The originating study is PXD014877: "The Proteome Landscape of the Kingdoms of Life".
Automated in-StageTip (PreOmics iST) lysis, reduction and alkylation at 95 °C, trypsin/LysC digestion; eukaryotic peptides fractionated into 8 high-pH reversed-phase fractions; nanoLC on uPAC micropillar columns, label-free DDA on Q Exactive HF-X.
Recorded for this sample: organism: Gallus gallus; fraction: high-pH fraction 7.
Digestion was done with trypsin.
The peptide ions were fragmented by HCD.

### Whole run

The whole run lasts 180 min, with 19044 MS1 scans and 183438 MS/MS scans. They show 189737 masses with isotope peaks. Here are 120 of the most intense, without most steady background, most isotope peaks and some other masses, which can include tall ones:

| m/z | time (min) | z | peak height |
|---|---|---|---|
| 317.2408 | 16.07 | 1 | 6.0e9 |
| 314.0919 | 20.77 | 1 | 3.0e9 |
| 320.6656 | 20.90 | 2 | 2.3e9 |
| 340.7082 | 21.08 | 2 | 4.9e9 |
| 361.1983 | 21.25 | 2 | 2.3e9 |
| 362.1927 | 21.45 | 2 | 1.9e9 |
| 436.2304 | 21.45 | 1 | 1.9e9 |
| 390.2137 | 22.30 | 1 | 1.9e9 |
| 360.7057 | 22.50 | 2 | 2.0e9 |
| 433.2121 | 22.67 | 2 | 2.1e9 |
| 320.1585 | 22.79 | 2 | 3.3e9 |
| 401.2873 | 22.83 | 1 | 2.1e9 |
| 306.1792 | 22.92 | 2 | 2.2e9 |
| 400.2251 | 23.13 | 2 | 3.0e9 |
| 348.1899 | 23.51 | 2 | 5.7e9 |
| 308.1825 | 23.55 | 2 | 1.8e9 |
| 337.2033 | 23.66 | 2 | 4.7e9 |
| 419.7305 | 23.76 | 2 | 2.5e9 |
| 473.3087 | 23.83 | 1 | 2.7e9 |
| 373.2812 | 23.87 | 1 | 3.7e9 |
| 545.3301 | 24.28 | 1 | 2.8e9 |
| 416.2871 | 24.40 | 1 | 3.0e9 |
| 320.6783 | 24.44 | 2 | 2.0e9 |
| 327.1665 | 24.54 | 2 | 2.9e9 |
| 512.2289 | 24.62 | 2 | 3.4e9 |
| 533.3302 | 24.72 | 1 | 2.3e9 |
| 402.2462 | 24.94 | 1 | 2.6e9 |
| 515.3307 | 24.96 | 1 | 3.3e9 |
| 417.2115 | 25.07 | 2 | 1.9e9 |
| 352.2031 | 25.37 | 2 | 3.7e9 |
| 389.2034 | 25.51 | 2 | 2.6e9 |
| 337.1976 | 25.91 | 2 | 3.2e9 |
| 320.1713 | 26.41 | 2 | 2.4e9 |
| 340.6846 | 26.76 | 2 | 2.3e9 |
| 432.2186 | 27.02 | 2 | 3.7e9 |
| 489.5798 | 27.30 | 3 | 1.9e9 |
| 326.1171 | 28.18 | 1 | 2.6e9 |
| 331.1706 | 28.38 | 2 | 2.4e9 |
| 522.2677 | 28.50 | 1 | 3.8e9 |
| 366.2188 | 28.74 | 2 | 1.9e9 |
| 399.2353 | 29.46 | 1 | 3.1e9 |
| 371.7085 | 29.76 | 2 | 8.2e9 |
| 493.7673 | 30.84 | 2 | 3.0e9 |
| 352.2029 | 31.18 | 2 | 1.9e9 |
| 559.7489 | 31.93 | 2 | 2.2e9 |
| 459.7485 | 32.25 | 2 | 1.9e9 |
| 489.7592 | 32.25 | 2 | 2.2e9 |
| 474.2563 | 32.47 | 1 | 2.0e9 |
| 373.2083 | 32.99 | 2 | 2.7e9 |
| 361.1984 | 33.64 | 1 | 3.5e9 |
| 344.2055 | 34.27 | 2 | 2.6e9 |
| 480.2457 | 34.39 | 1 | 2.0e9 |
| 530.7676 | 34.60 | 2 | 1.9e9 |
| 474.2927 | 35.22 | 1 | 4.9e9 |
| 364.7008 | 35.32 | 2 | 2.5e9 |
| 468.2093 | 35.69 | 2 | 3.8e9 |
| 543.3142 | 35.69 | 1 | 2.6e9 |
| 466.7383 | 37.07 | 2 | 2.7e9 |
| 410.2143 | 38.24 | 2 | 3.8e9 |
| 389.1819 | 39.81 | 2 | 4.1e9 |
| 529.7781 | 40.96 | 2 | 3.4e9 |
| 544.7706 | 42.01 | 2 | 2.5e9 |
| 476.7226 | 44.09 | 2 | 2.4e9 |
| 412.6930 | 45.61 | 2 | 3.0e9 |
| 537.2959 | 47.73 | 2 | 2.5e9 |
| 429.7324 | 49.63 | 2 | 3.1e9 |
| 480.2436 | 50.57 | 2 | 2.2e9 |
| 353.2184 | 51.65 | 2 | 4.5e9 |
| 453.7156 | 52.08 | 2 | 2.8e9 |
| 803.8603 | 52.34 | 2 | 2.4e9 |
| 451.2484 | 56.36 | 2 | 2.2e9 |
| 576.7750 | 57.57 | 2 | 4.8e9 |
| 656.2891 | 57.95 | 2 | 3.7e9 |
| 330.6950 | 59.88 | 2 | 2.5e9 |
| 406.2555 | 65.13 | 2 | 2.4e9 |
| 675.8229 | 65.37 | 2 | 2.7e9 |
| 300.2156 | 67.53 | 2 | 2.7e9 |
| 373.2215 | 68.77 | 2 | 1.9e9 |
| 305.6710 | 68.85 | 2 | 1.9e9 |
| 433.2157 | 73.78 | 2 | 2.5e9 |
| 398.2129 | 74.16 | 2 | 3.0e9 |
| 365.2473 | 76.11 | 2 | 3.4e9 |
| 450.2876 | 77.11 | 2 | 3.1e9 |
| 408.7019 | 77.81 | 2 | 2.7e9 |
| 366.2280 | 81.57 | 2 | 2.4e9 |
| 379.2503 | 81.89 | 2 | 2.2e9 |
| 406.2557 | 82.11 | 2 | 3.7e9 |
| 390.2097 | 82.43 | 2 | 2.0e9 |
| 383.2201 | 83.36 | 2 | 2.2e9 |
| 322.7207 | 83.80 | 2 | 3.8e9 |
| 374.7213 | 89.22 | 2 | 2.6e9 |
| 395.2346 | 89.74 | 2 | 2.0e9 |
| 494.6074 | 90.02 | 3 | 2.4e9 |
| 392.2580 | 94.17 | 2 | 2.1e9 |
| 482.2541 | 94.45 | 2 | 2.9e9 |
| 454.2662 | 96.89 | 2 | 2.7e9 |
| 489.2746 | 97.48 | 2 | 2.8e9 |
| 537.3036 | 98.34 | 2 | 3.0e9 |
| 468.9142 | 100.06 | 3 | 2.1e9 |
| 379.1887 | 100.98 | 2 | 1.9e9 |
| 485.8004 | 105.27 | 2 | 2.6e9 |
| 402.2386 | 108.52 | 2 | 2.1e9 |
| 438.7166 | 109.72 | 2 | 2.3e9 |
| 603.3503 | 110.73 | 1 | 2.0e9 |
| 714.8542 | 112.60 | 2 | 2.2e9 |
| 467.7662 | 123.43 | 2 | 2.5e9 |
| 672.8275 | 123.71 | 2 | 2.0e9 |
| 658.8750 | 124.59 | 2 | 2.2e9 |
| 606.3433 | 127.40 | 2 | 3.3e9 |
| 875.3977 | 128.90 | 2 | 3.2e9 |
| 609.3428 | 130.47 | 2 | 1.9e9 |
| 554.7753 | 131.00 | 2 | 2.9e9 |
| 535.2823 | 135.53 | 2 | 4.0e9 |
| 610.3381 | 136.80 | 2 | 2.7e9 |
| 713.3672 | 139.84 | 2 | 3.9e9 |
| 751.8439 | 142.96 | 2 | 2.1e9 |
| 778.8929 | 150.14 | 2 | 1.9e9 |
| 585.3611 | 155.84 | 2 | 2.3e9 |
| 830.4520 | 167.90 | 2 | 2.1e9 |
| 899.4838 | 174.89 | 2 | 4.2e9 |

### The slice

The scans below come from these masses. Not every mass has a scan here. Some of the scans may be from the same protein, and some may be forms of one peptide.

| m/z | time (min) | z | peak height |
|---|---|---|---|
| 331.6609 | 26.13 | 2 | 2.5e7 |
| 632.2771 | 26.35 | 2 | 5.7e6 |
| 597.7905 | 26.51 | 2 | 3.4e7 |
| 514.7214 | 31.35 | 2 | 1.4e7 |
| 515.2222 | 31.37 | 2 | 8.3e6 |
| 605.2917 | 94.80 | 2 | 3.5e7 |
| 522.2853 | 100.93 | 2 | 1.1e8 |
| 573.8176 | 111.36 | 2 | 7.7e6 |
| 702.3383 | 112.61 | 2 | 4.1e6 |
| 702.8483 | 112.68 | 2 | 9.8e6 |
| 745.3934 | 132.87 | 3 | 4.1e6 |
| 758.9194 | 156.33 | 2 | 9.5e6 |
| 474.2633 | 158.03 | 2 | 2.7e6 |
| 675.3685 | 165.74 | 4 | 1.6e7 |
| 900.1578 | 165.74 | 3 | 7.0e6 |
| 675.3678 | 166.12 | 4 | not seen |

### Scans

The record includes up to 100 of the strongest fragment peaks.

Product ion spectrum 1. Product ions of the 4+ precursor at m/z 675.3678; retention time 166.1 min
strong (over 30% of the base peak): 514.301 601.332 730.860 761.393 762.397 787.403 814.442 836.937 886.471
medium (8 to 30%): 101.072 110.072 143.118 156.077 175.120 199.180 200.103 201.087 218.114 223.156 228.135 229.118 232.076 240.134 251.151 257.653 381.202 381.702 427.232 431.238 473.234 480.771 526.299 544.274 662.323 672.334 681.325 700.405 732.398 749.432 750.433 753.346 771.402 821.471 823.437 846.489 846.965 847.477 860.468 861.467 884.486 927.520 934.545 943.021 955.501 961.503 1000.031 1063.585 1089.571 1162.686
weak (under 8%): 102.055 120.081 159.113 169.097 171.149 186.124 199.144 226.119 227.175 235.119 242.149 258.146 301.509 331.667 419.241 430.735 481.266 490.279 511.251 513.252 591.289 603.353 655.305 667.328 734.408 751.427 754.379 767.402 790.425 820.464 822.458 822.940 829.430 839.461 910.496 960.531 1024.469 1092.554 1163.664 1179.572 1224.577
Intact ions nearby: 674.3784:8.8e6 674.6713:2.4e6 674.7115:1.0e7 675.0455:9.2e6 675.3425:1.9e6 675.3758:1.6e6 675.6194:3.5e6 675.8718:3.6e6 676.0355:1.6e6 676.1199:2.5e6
Putative IDs:
  RPPAESDLAATDHVLVVINVSPLER: 0.99
Source protein: GDP-D-glucose phosphorylase 1 (A0A8V0WZD0)
Annotation: 175.120 y1+, 514.301 y4+, 257.653 y4++, 601.332 y5+, 700.405 y6+, 814.442 y7+, 927.520 y8+, 753.346 b7+, 1224.577 b12+, 681.325 b13++, 730.860 b14++, 787.403 b15++, 836.937 b16++, 886.471 b17++, 943.021 b18++, 1000.031 b19++, 910.496 y8-NH3+, 169.097 int. PA, 171.149 int. VV-CO, 199.144 int. VV, 201.087 int. AE, 228.135 int. IN, 229.118 int. DL, 102.055 imm(E), 110.072 imm(H)

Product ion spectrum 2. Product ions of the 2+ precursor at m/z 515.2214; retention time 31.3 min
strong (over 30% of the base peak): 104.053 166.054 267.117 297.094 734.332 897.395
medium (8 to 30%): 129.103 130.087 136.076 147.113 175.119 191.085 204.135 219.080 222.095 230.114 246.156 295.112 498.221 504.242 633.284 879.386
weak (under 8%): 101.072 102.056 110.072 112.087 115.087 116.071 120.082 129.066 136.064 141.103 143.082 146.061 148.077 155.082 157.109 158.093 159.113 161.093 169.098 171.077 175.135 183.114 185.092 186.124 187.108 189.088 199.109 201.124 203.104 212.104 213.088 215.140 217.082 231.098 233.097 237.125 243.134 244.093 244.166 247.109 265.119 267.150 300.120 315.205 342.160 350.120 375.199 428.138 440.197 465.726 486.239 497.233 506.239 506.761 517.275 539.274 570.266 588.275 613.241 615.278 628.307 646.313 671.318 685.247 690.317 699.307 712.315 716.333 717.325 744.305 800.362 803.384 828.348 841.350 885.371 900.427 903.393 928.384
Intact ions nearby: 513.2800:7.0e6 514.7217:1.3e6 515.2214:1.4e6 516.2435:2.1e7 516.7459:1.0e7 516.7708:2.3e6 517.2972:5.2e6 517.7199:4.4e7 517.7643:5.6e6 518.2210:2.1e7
Putative IDs:
  MYTEEEAR at M+1: 0.99
Source protein: Acylphosphatase-2 (ACYP2, P07031)
Annotation: 175.119 y1+, 246.156 y2+, 375.199 y3+, 504.242 y4+, 633.284 y5+, 734.332 y6+, 897.395 y7+, 295.112 b2+, 157.109 y1-H2O+, 158.093 y1-NH3+, 615.278 y5-H2O+, 879.386 y7-H2O+, 440.197 y7-H2O++, 267.117 a2+, 203.104 int. TE-CO, 213.088 int. TE-H2O, 231.098 int. TE, 237.125 int. YT-CO, 247.109 int. YT-H2O, 265.119 int. YT, 102.056 imm(E), 104.053 imm(M), 112.087 imm(R-NH3), 136.076 imm(Y)

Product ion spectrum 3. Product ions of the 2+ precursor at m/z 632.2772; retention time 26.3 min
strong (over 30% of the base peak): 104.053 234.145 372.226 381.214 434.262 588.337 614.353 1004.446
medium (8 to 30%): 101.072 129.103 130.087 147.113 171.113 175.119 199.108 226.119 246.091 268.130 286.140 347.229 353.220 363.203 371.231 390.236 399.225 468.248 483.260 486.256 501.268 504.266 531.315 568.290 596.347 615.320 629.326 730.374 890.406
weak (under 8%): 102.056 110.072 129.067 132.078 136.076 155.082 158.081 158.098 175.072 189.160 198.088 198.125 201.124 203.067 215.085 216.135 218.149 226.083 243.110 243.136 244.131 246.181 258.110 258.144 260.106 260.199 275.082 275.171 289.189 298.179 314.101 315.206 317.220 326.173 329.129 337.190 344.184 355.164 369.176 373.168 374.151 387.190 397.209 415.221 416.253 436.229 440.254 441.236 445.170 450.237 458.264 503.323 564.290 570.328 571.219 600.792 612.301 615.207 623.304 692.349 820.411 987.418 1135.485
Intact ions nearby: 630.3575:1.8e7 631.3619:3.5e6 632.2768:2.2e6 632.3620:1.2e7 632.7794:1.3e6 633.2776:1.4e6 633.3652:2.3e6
Putative IDs:
  GAMNC[+57.0215]TQEPQK: 0.99
Source protein: Oxysterol-binding protein (OSBPL3, A0A8V0XFE1)
Annotation: 147.113 y1+, 275.171 y2+, 372.226 y3+, 501.268 y4+, 629.326 y5+, 730.374 y6+, 890.406 y7+, 1004.446 y8+, 1135.485 y9+, 129.067 b2+, 260.106 b3+, 374.151 b4+, 129.103 y1-H2O+, 130.087 y1-NH3+, 258.144 y2-NH3+, 483.260 y4-H2O+, 612.301 y5-NH3+, 987.418 y8-NH3+, 101.072 a2+, 355.164 int. QEP, 102.056 imm(E), 104.053 imm(M)
Probable second peptide in the scan: EANQQQQFNR (2+), giving 175.119 y1+, 436.229 y3+, 564.290 y4+, 692.349 y5+, 820.411 y6+

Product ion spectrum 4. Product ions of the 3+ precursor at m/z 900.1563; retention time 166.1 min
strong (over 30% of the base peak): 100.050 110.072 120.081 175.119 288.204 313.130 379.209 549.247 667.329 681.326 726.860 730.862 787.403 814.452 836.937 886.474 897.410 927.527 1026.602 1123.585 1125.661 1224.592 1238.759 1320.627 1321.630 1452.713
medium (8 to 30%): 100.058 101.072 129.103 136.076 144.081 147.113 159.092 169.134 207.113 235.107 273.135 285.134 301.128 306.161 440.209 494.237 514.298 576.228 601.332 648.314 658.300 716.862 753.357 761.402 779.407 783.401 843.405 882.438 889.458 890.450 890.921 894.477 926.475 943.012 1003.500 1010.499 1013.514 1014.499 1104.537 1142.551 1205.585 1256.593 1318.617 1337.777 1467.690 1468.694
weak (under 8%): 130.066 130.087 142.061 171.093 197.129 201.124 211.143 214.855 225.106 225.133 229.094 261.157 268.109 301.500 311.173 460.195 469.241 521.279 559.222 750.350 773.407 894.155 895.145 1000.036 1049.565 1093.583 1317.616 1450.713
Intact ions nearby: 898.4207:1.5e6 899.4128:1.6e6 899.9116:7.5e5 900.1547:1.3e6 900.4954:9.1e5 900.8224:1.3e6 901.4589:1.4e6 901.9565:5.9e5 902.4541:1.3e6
The same neutral mass as scan 1, in a different charge state and at about the same time. Recurring here: that scan's b17++, b18++, b19++, y1+, y4+, y5+, y7+ and y8+.
Putative IDs:
  RPPAESDLAATDHVLVVINVSPLER: 0.98
Source protein: GDP-D-glucose phosphorylase 1 (A0A8V0WZD0)
Annotation: 175.119 y1+, 514.298 y4+, 601.332 y5+, 814.452 y7+, 927.527 y8+, 1026.602 y9+, 1125.661 y10+, 1238.759 y11+, 753.357 b7+, 469.241 b9++, 1224.592 b12+, 681.326 b13++, 730.862 b14++, 787.403 b15++, 836.937 b16++, 886.474 b17++, 943.012 b18++, 1000.036 b19++, 1049.565 b20++, 894.155 precursor-H2O+++, 894.477 precursor-NH3+++, 211.143 int. PL, 110.072 imm(H)

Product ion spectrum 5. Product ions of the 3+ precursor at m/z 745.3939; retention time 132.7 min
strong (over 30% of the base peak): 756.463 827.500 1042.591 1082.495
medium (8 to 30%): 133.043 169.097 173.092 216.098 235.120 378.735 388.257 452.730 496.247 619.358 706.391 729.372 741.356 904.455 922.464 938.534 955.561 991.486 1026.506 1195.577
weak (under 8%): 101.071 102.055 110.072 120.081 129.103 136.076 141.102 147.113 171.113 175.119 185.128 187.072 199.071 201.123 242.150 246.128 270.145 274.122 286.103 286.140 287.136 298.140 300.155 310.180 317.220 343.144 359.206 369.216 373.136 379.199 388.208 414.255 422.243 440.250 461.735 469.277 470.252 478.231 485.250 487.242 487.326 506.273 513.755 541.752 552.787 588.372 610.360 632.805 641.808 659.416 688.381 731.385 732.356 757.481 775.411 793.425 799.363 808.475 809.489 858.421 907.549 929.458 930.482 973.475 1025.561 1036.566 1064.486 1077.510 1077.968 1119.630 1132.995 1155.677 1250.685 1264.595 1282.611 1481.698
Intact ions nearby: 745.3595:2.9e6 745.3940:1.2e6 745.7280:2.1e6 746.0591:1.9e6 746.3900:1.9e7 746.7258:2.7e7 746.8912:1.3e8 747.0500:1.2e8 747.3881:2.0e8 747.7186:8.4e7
Putative IDs:
  YLAHPLLVETAPAEPLC[+57.0215]PSR: 0.90
Source protein: GDP-D-glucose phosphorylase 1 (A0A8V0WZD0)
Annotation: 175.119 y1+, 359.206 y3+, 729.372 y6+, 858.421 y7+, 929.458 y8+, 1026.506 y9+, 513.755 y9++, 485.250 b4+, 808.475 b7+, 907.549 b8+, 1036.566 b9+, 1119.630 b10-H2O+, 102.055 imm(E), 110.072 imm(H), 133.043 imm(C(cam)), 136.076 imm(Y)

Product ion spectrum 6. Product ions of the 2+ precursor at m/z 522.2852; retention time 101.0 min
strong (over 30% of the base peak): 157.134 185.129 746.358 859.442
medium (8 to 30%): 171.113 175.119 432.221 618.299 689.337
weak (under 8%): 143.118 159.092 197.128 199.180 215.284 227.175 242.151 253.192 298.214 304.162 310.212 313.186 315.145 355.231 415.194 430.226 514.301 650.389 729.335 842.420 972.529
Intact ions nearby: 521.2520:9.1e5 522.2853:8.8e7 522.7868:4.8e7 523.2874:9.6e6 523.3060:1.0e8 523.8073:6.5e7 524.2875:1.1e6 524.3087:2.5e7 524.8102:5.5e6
Putative IDs:
  ALLGAWQER: 0.99
Source protein: GDP-D-glucose phosphorylase 1 (A0A8V0WZD0)
Annotation: 175.119 y1+, 304.162 y2+, 432.221 y3+, 618.299 y4+, 689.337 y5+, 746.358 y6+, 859.442 y7+, 430.226 y7++, 972.529 y8+, 185.129 b2+, 298.214 b3+, 355.231 b4+, 415.194 y3-NH3+, 729.335 y6-NH3+, 842.420 y7-NH3+, 157.134 a2+, 143.118 int. LG-CO, 171.113 int. LG, 199.180 int. LL-CO, 227.175 int. LL, 242.151 int. LGA, 315.145 int. WQ, 159.092 imm(W)

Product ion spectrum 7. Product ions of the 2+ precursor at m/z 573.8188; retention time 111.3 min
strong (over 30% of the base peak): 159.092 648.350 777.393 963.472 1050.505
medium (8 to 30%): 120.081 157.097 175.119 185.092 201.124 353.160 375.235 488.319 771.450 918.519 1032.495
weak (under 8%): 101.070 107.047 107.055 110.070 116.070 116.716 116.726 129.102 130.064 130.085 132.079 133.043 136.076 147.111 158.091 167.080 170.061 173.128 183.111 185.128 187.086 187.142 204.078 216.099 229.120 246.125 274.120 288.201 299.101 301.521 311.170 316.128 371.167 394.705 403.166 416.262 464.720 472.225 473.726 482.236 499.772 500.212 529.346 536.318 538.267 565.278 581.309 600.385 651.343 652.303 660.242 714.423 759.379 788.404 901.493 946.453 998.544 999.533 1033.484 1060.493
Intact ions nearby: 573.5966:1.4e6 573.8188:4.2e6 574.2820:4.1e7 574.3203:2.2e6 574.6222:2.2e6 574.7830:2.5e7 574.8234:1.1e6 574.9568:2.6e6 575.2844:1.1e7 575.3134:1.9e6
Putative IDs:
  EVFGNALLQR: 0.90
Source protein: GSK3-beta interaction protein (GSKIP, Q5ZMC6)
Annotation: 175.119 y1+, 416.262 y3+, 529.346 y4+, 600.385 y5+, 714.423 y6+, 771.450 y7+, 918.519 y8+, 229.120 b2+, 158.091 y1-NH3+, 901.493 y8-NH3+, 201.124 a2+, 101.070 imm(Q), 120.081 imm(F)

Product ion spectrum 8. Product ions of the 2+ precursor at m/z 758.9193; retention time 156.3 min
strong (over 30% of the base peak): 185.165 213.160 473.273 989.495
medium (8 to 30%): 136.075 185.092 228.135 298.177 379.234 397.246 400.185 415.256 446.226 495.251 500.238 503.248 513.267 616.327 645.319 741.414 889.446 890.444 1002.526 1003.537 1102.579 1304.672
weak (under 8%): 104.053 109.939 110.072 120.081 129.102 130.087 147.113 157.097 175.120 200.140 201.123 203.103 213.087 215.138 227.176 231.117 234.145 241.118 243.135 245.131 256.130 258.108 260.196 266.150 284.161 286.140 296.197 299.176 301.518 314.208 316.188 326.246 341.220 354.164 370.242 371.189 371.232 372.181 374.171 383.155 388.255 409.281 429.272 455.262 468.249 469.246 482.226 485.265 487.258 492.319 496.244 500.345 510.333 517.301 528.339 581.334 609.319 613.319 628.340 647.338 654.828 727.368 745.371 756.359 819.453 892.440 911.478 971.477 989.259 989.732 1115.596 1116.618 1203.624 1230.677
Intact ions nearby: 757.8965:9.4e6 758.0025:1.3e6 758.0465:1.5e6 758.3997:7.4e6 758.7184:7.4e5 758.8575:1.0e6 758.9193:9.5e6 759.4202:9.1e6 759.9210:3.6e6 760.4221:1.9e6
Putative IDs:
  IVTTLPFEIGPDSK: 0.99
Source protein: Uncharacterized protein (LOC769729, A0A8V0XN83)
Annotation: 147.113 y1+, 234.145 y2+, 446.226 y4+, 503.248 y5+, 616.327 y6+, 745.371 y7+, 892.440 y8+, 989.495 y9+, 495.251 y9++, 1102.579 y10+, 1203.624 y11+, 1304.672 y12+, 213.160 b2+, 314.208 b3+, 415.256 b4+, 528.339 b5+, 129.102 y1-H2O+, 130.087 y1-NH3+, 727.368 y7-H2O+, 971.477 y9-H2O+, 296.197 b3-H2O+, 397.246 b4-H2O+, 510.333 b5-H2O+, 185.165 a2+, 500.345 a5+, 185.092 int. PD-CO, 201.123 int. VT, 203.103 int. TT, 213.087 int. PD, 215.138 int. TL, 243.135 int. EI, 245.131 int. PF, 298.177 int. TTL-H2O, 316.188 int. TTL, 374.171 int. PFE, 487.258 int. LPFE, 120.081 imm(F)
Probable second peptide in the scan: GDINLLMLGDPGTAK (2+), giving 286.140 b3+, 400.185 b4+, 473.273 y5+, 513.267 b5+, 645.319 y7+, 889.446 y9+, 1002.526 y10+

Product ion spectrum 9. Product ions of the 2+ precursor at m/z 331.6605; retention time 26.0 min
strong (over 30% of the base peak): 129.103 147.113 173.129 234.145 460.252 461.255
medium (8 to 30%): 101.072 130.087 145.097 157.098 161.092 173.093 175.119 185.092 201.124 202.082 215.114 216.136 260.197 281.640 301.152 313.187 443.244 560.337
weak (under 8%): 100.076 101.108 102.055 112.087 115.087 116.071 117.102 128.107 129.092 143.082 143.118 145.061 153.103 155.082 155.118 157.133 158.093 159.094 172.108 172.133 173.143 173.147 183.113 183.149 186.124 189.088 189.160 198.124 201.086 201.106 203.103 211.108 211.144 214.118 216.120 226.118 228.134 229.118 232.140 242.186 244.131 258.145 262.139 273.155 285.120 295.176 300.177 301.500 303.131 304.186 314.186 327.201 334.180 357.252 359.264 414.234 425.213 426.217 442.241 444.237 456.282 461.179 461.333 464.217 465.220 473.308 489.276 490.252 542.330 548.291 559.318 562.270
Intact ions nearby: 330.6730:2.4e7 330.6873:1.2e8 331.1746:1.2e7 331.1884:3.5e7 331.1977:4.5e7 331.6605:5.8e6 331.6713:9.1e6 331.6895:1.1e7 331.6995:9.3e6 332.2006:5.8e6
Putative IDs: no confident match

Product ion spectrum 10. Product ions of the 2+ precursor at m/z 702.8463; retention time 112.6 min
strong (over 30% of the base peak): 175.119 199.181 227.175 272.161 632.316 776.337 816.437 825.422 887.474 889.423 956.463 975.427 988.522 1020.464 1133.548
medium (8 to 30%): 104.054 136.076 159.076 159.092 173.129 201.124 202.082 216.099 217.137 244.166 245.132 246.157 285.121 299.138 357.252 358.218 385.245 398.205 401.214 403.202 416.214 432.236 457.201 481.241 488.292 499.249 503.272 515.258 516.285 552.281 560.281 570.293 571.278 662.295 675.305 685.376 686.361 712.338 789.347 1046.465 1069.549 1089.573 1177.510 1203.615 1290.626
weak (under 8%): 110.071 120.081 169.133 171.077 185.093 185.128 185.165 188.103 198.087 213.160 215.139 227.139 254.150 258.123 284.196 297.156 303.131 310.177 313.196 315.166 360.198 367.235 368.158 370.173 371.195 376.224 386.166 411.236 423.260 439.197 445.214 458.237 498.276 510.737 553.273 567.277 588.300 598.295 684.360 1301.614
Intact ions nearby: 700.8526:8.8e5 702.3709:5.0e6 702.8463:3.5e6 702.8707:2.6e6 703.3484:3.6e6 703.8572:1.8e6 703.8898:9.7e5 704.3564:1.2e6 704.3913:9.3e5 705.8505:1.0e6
Putative IDs:
  LLMAWNDAENAR at M+1: 0.90
Source protein: Small ribosomal subunit protein mS26 (MRPS26, A0A8V0YWX5)
Annotation: 175.119 y1+, 246.157 y2+, 360.198 y3+, 560.281 y5+, 675.305 y6+, 789.347 y7+, 975.427 y8+, 1046.465 y9+, 1177.510 y10+, 227.175 b2+, 358.218 b3+, 411.236 b4-H2O+, 199.181 a2+, 104.054 imm(M), 159.092 imm(W)
Probable second peptide in the scan: TGILMLNM[+15.9949]GGPER (2+), giving 159.076 b2+, 272.161 b3+, 385.245 b4+, 401.214 y3+, 458.237 y4+, 515.258 y5+, 516.285 b5+, 662.295 y6+, 776.337 y7+, 889.423 y8+, 1020.464 y9+, 1133.548 y10+

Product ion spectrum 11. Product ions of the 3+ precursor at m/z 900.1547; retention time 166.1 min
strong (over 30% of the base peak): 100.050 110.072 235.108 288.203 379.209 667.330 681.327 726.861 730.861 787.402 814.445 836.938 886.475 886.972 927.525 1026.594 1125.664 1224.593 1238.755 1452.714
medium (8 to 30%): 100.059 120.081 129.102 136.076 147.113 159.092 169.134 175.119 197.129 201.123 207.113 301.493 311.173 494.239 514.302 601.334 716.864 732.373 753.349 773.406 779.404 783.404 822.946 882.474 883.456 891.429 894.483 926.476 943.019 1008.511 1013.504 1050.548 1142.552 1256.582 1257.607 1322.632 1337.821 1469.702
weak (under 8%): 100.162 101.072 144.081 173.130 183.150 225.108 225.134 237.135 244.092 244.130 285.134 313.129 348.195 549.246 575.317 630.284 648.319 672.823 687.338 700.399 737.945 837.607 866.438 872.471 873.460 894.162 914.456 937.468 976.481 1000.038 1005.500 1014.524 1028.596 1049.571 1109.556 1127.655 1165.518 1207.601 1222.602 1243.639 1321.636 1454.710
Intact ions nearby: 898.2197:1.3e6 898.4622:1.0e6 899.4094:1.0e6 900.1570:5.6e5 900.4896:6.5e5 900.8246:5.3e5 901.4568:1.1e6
The same neutral mass as scan 1, in a different charge state and at about the same time. Recurring here: scan 1's b18++, b19++, y1+, y4+, y5+, y6+, y7+ and y8+.
Putative IDs:
  RPPAESDLAATDHVLVVINVSPLER: 0.98
Source protein: GDP-D-glucose phosphorylase 1 (A0A8V0WZD0)
Annotation: 175.119 y1+, 514.302 y4+, 601.334 y5+, 700.399 y6+, 814.445 y7+, 927.525 y8+, 1026.594 y9+, 1125.664 y10+, 1238.755 y11+, 1337.821 y12+, 737.945 y13++, 753.349 b7+, 866.438 b8+, 937.468 b9+, 1008.511 b10+, 1109.556 b11+, 1224.593 b12+, 681.327 b13++, 730.861 b14++, 787.402 b15++, 836.938 b16++, 886.475 b17++, 943.019 b18++, 1000.038 b19++, 1049.571 b20++, 237.135 b2-NH3+, 672.823 b13-NH3++, 894.162 precursor-H2O+++, 894.483 precursor-NH3+++, 244.130 int. AAT, 110.072 imm(H), 886.972 b17++ 13C

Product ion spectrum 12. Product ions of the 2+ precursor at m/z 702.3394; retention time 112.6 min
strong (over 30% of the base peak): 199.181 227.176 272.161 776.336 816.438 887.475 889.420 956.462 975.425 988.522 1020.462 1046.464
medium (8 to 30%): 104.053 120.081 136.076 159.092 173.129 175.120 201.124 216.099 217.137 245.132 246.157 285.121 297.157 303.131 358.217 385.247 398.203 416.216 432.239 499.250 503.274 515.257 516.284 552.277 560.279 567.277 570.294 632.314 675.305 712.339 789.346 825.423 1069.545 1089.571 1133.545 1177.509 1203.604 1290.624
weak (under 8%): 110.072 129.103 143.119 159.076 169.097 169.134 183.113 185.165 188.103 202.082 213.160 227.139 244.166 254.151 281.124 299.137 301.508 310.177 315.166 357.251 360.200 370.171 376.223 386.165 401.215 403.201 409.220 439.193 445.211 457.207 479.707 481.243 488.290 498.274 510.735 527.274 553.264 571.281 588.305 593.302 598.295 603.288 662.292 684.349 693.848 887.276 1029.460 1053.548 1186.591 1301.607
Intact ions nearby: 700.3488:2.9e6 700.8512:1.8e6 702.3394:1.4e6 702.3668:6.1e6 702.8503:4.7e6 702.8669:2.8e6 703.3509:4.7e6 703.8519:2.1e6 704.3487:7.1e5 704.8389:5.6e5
Putative IDs:
  LLMAWNDAENAR: 0.99
Source protein: Small ribosomal subunit protein mS26 (MRPS26, A0A8V0YWX5)
Annotation: 175.120 y1+, 246.157 y2+, 360.200 y3+, 560.279 y5+, 675.305 y6+, 789.346 y7+, 975.425 y8+, 1046.464 y9+, 1177.509 y10+, 227.176 b2+, 358.217 b3+, 479.707 y8-NH3++, 199.181 a2+, 386.165 int. AENA, 104.053 imm(M), 159.092 imm(W)

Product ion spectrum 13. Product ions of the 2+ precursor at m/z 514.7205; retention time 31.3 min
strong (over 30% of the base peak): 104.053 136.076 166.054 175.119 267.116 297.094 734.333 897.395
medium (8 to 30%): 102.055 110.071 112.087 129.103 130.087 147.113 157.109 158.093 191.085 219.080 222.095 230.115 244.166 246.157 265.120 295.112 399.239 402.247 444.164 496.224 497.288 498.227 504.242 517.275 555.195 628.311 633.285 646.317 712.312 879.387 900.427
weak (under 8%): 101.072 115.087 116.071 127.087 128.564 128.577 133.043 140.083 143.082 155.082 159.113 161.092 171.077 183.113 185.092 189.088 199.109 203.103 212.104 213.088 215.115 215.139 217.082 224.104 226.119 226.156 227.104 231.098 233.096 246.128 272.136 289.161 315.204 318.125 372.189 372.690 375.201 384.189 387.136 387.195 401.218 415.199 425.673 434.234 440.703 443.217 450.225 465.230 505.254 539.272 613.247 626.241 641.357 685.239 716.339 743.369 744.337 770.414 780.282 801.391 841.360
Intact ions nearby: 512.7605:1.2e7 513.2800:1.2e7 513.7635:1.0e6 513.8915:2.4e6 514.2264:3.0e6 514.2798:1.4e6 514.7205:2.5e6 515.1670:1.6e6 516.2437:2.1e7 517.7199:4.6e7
Putative IDs:
  MYTEEEAR: 0.99
Source protein: Acylphosphatase-2 (ACYP2, P07031)
Annotation: 175.119 y1+, 246.157 y2+, 375.201 y3+, 504.242 y4+, 633.285 y5+, 734.333 y6+, 897.395 y7+, 295.112 b2+, 157.109 y1-H2O+, 158.093 y1-NH3+, 879.387 y7-H2O+, 267.116 a2+, 102.055 imm(E), 104.053 imm(M), 112.087 imm(R-NH3), 136.076 imm(Y)

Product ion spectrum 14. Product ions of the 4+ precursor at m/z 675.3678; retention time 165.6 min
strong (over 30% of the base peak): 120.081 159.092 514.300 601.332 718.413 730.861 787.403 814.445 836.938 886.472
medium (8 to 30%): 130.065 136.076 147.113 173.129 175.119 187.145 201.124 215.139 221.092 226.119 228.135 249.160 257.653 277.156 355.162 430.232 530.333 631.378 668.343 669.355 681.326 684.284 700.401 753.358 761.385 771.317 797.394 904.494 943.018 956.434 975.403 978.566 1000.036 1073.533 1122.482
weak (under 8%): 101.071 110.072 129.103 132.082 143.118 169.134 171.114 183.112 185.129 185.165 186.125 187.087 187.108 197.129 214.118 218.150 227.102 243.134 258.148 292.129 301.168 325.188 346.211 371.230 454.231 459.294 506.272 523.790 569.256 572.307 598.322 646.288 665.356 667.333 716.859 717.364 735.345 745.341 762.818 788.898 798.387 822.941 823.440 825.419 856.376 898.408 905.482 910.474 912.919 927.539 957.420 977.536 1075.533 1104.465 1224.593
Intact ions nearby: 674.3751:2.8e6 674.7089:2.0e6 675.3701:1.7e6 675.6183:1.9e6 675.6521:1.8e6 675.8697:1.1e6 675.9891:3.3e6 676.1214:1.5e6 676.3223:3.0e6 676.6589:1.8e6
The same precursor as scan 1. Shared peaks include scan 1's b18++, b19++, y1+, y4+, y4++, y5+, y6+ and y7+.
Putative IDs:
  RPPAESDLAATDHVLVVINVSPLER: 0.99
Source protein: GDP-D-glucose phosphorylase 1 (A0A8V0WZD0)
Annotation: 175.119 y1+, 514.300 y4+, 257.653 y4++, 601.332 y5+, 301.168 y5++, 700.401 y6+, 814.445 y7+, 753.358 b7+, 1224.593 b12+, 681.326 b13++, 730.861 b14++, 787.403 b15++, 836.938 b16++, 886.472 b17++, 943.018 b18++, 1000.036 b19++, 735.345 b7-H2O+, 185.129 int. LA, 186.125 int. NV-CO, 187.108 int. VS, 214.118 int. NV, 215.139 int. LE-CO, 228.135 int. IN, 243.134 int. LE, 110.072 imm(H)

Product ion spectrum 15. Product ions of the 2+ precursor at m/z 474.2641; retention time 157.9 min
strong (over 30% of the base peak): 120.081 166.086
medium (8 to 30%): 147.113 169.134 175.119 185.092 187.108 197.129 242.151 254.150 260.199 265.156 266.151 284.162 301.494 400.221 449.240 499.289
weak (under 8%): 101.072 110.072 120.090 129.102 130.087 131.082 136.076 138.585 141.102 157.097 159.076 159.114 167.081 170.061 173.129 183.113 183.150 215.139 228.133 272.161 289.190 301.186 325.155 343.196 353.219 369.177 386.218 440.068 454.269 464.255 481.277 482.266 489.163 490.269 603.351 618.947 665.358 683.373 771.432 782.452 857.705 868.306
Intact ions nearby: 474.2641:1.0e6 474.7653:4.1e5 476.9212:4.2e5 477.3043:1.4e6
Putative IDs:
  GTLQVPSVF: 0.99
Source protein: Oxysterol-binding protein (OSBPL3, A0A8V0XFE1)
Annotation: 166.086 y1+, 265.156 y2+, 449.240 y4+, 159.076 b2+, 272.161 b3+, 400.221 b4+, 499.289 b5+, 683.373 b7+, 254.150 b3-H2O+, 481.277 b5-H2O+, 482.266 b5-NH3+, 665.358 b7-H2O+, 131.082 a2+, 157.097 int. PS-CO, 159.114 int. SV-CO, 167.081 int. PS-H2O, 169.134 int. VP-CO, 185.092 int. PS, 187.108 int. SV, 197.129 int. VP, 215.139 int. TL, 228.133 int. QV, 242.151 int. LQ, 266.151 int. VPS-H2O, 284.162 int. VPS, 343.196 int. TLQ, 101.072 imm(Q), 120.081 imm(F)

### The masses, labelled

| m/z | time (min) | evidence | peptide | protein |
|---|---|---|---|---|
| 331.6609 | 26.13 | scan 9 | not assigned | - |
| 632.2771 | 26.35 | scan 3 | GAMNC[+57.0215]TQEPQK | OSBPL3 |
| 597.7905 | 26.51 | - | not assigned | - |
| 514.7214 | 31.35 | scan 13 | MYTEEEAR | ACYP2 |
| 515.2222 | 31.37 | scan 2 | MYTEEEAR at M+1 | ACYP2 |
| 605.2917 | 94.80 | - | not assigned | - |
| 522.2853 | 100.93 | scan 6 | ALLGAWQER | GDP-D-glucose phosphorylase 1 (A0A8V0WZD0) |
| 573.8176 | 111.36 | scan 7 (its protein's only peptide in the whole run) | EVFGNALLQR | GSKIP (rests on one peptide) |
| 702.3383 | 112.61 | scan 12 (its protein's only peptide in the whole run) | LLMAWNDAENAR | MRPS26 (rests on one peptide) |
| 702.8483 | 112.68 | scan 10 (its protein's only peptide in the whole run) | LLMAWNDAENAR at M+1 | MRPS26 (rests on one peptide) |
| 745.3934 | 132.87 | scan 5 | YLAHPLLVETAPAEPLC[+57.0215]PSR | GDP-D-glucose phosphorylase 1 (A0A8V0WZD0) |
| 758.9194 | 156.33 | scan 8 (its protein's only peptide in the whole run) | IVTTLPFEIGPDSK | Uncharacterized protein (A0A8V0XN83) (rests on one peptide) |
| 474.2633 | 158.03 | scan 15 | GTLQVPSVF | OSBPL3 |
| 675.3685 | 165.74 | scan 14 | RPPAESDLAATDHVLVVINVSPLER | GDP-D-glucose phosphorylase 1 (A0A8V0WZD0) |
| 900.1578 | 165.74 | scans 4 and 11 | RPPAESDLAATDHVLVVINVSPLER | GDP-D-glucose phosphorylase 1 (A0A8V0WZD0) |
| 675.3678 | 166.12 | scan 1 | RPPAESDLAATDHVLVVINVSPLER | GDP-D-glucose phosphorylase 1 (A0A8V0WZD0) |

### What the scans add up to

- Scans 1, 4, 5, 6, 11 and 14: 3 peptides of GDP-D-glucose phosphorylase 1 (A0A8V0WZD0). These scans cover residues 204-212, 283-307 and 366-385 of its 523 residues.
- Scans 3 and 15: 2 peptides of Oxysterol-binding protein (OSBPL3, A0A8V0XFE1). These scans cover residues 42-52 and 288-296 of its 909 residues.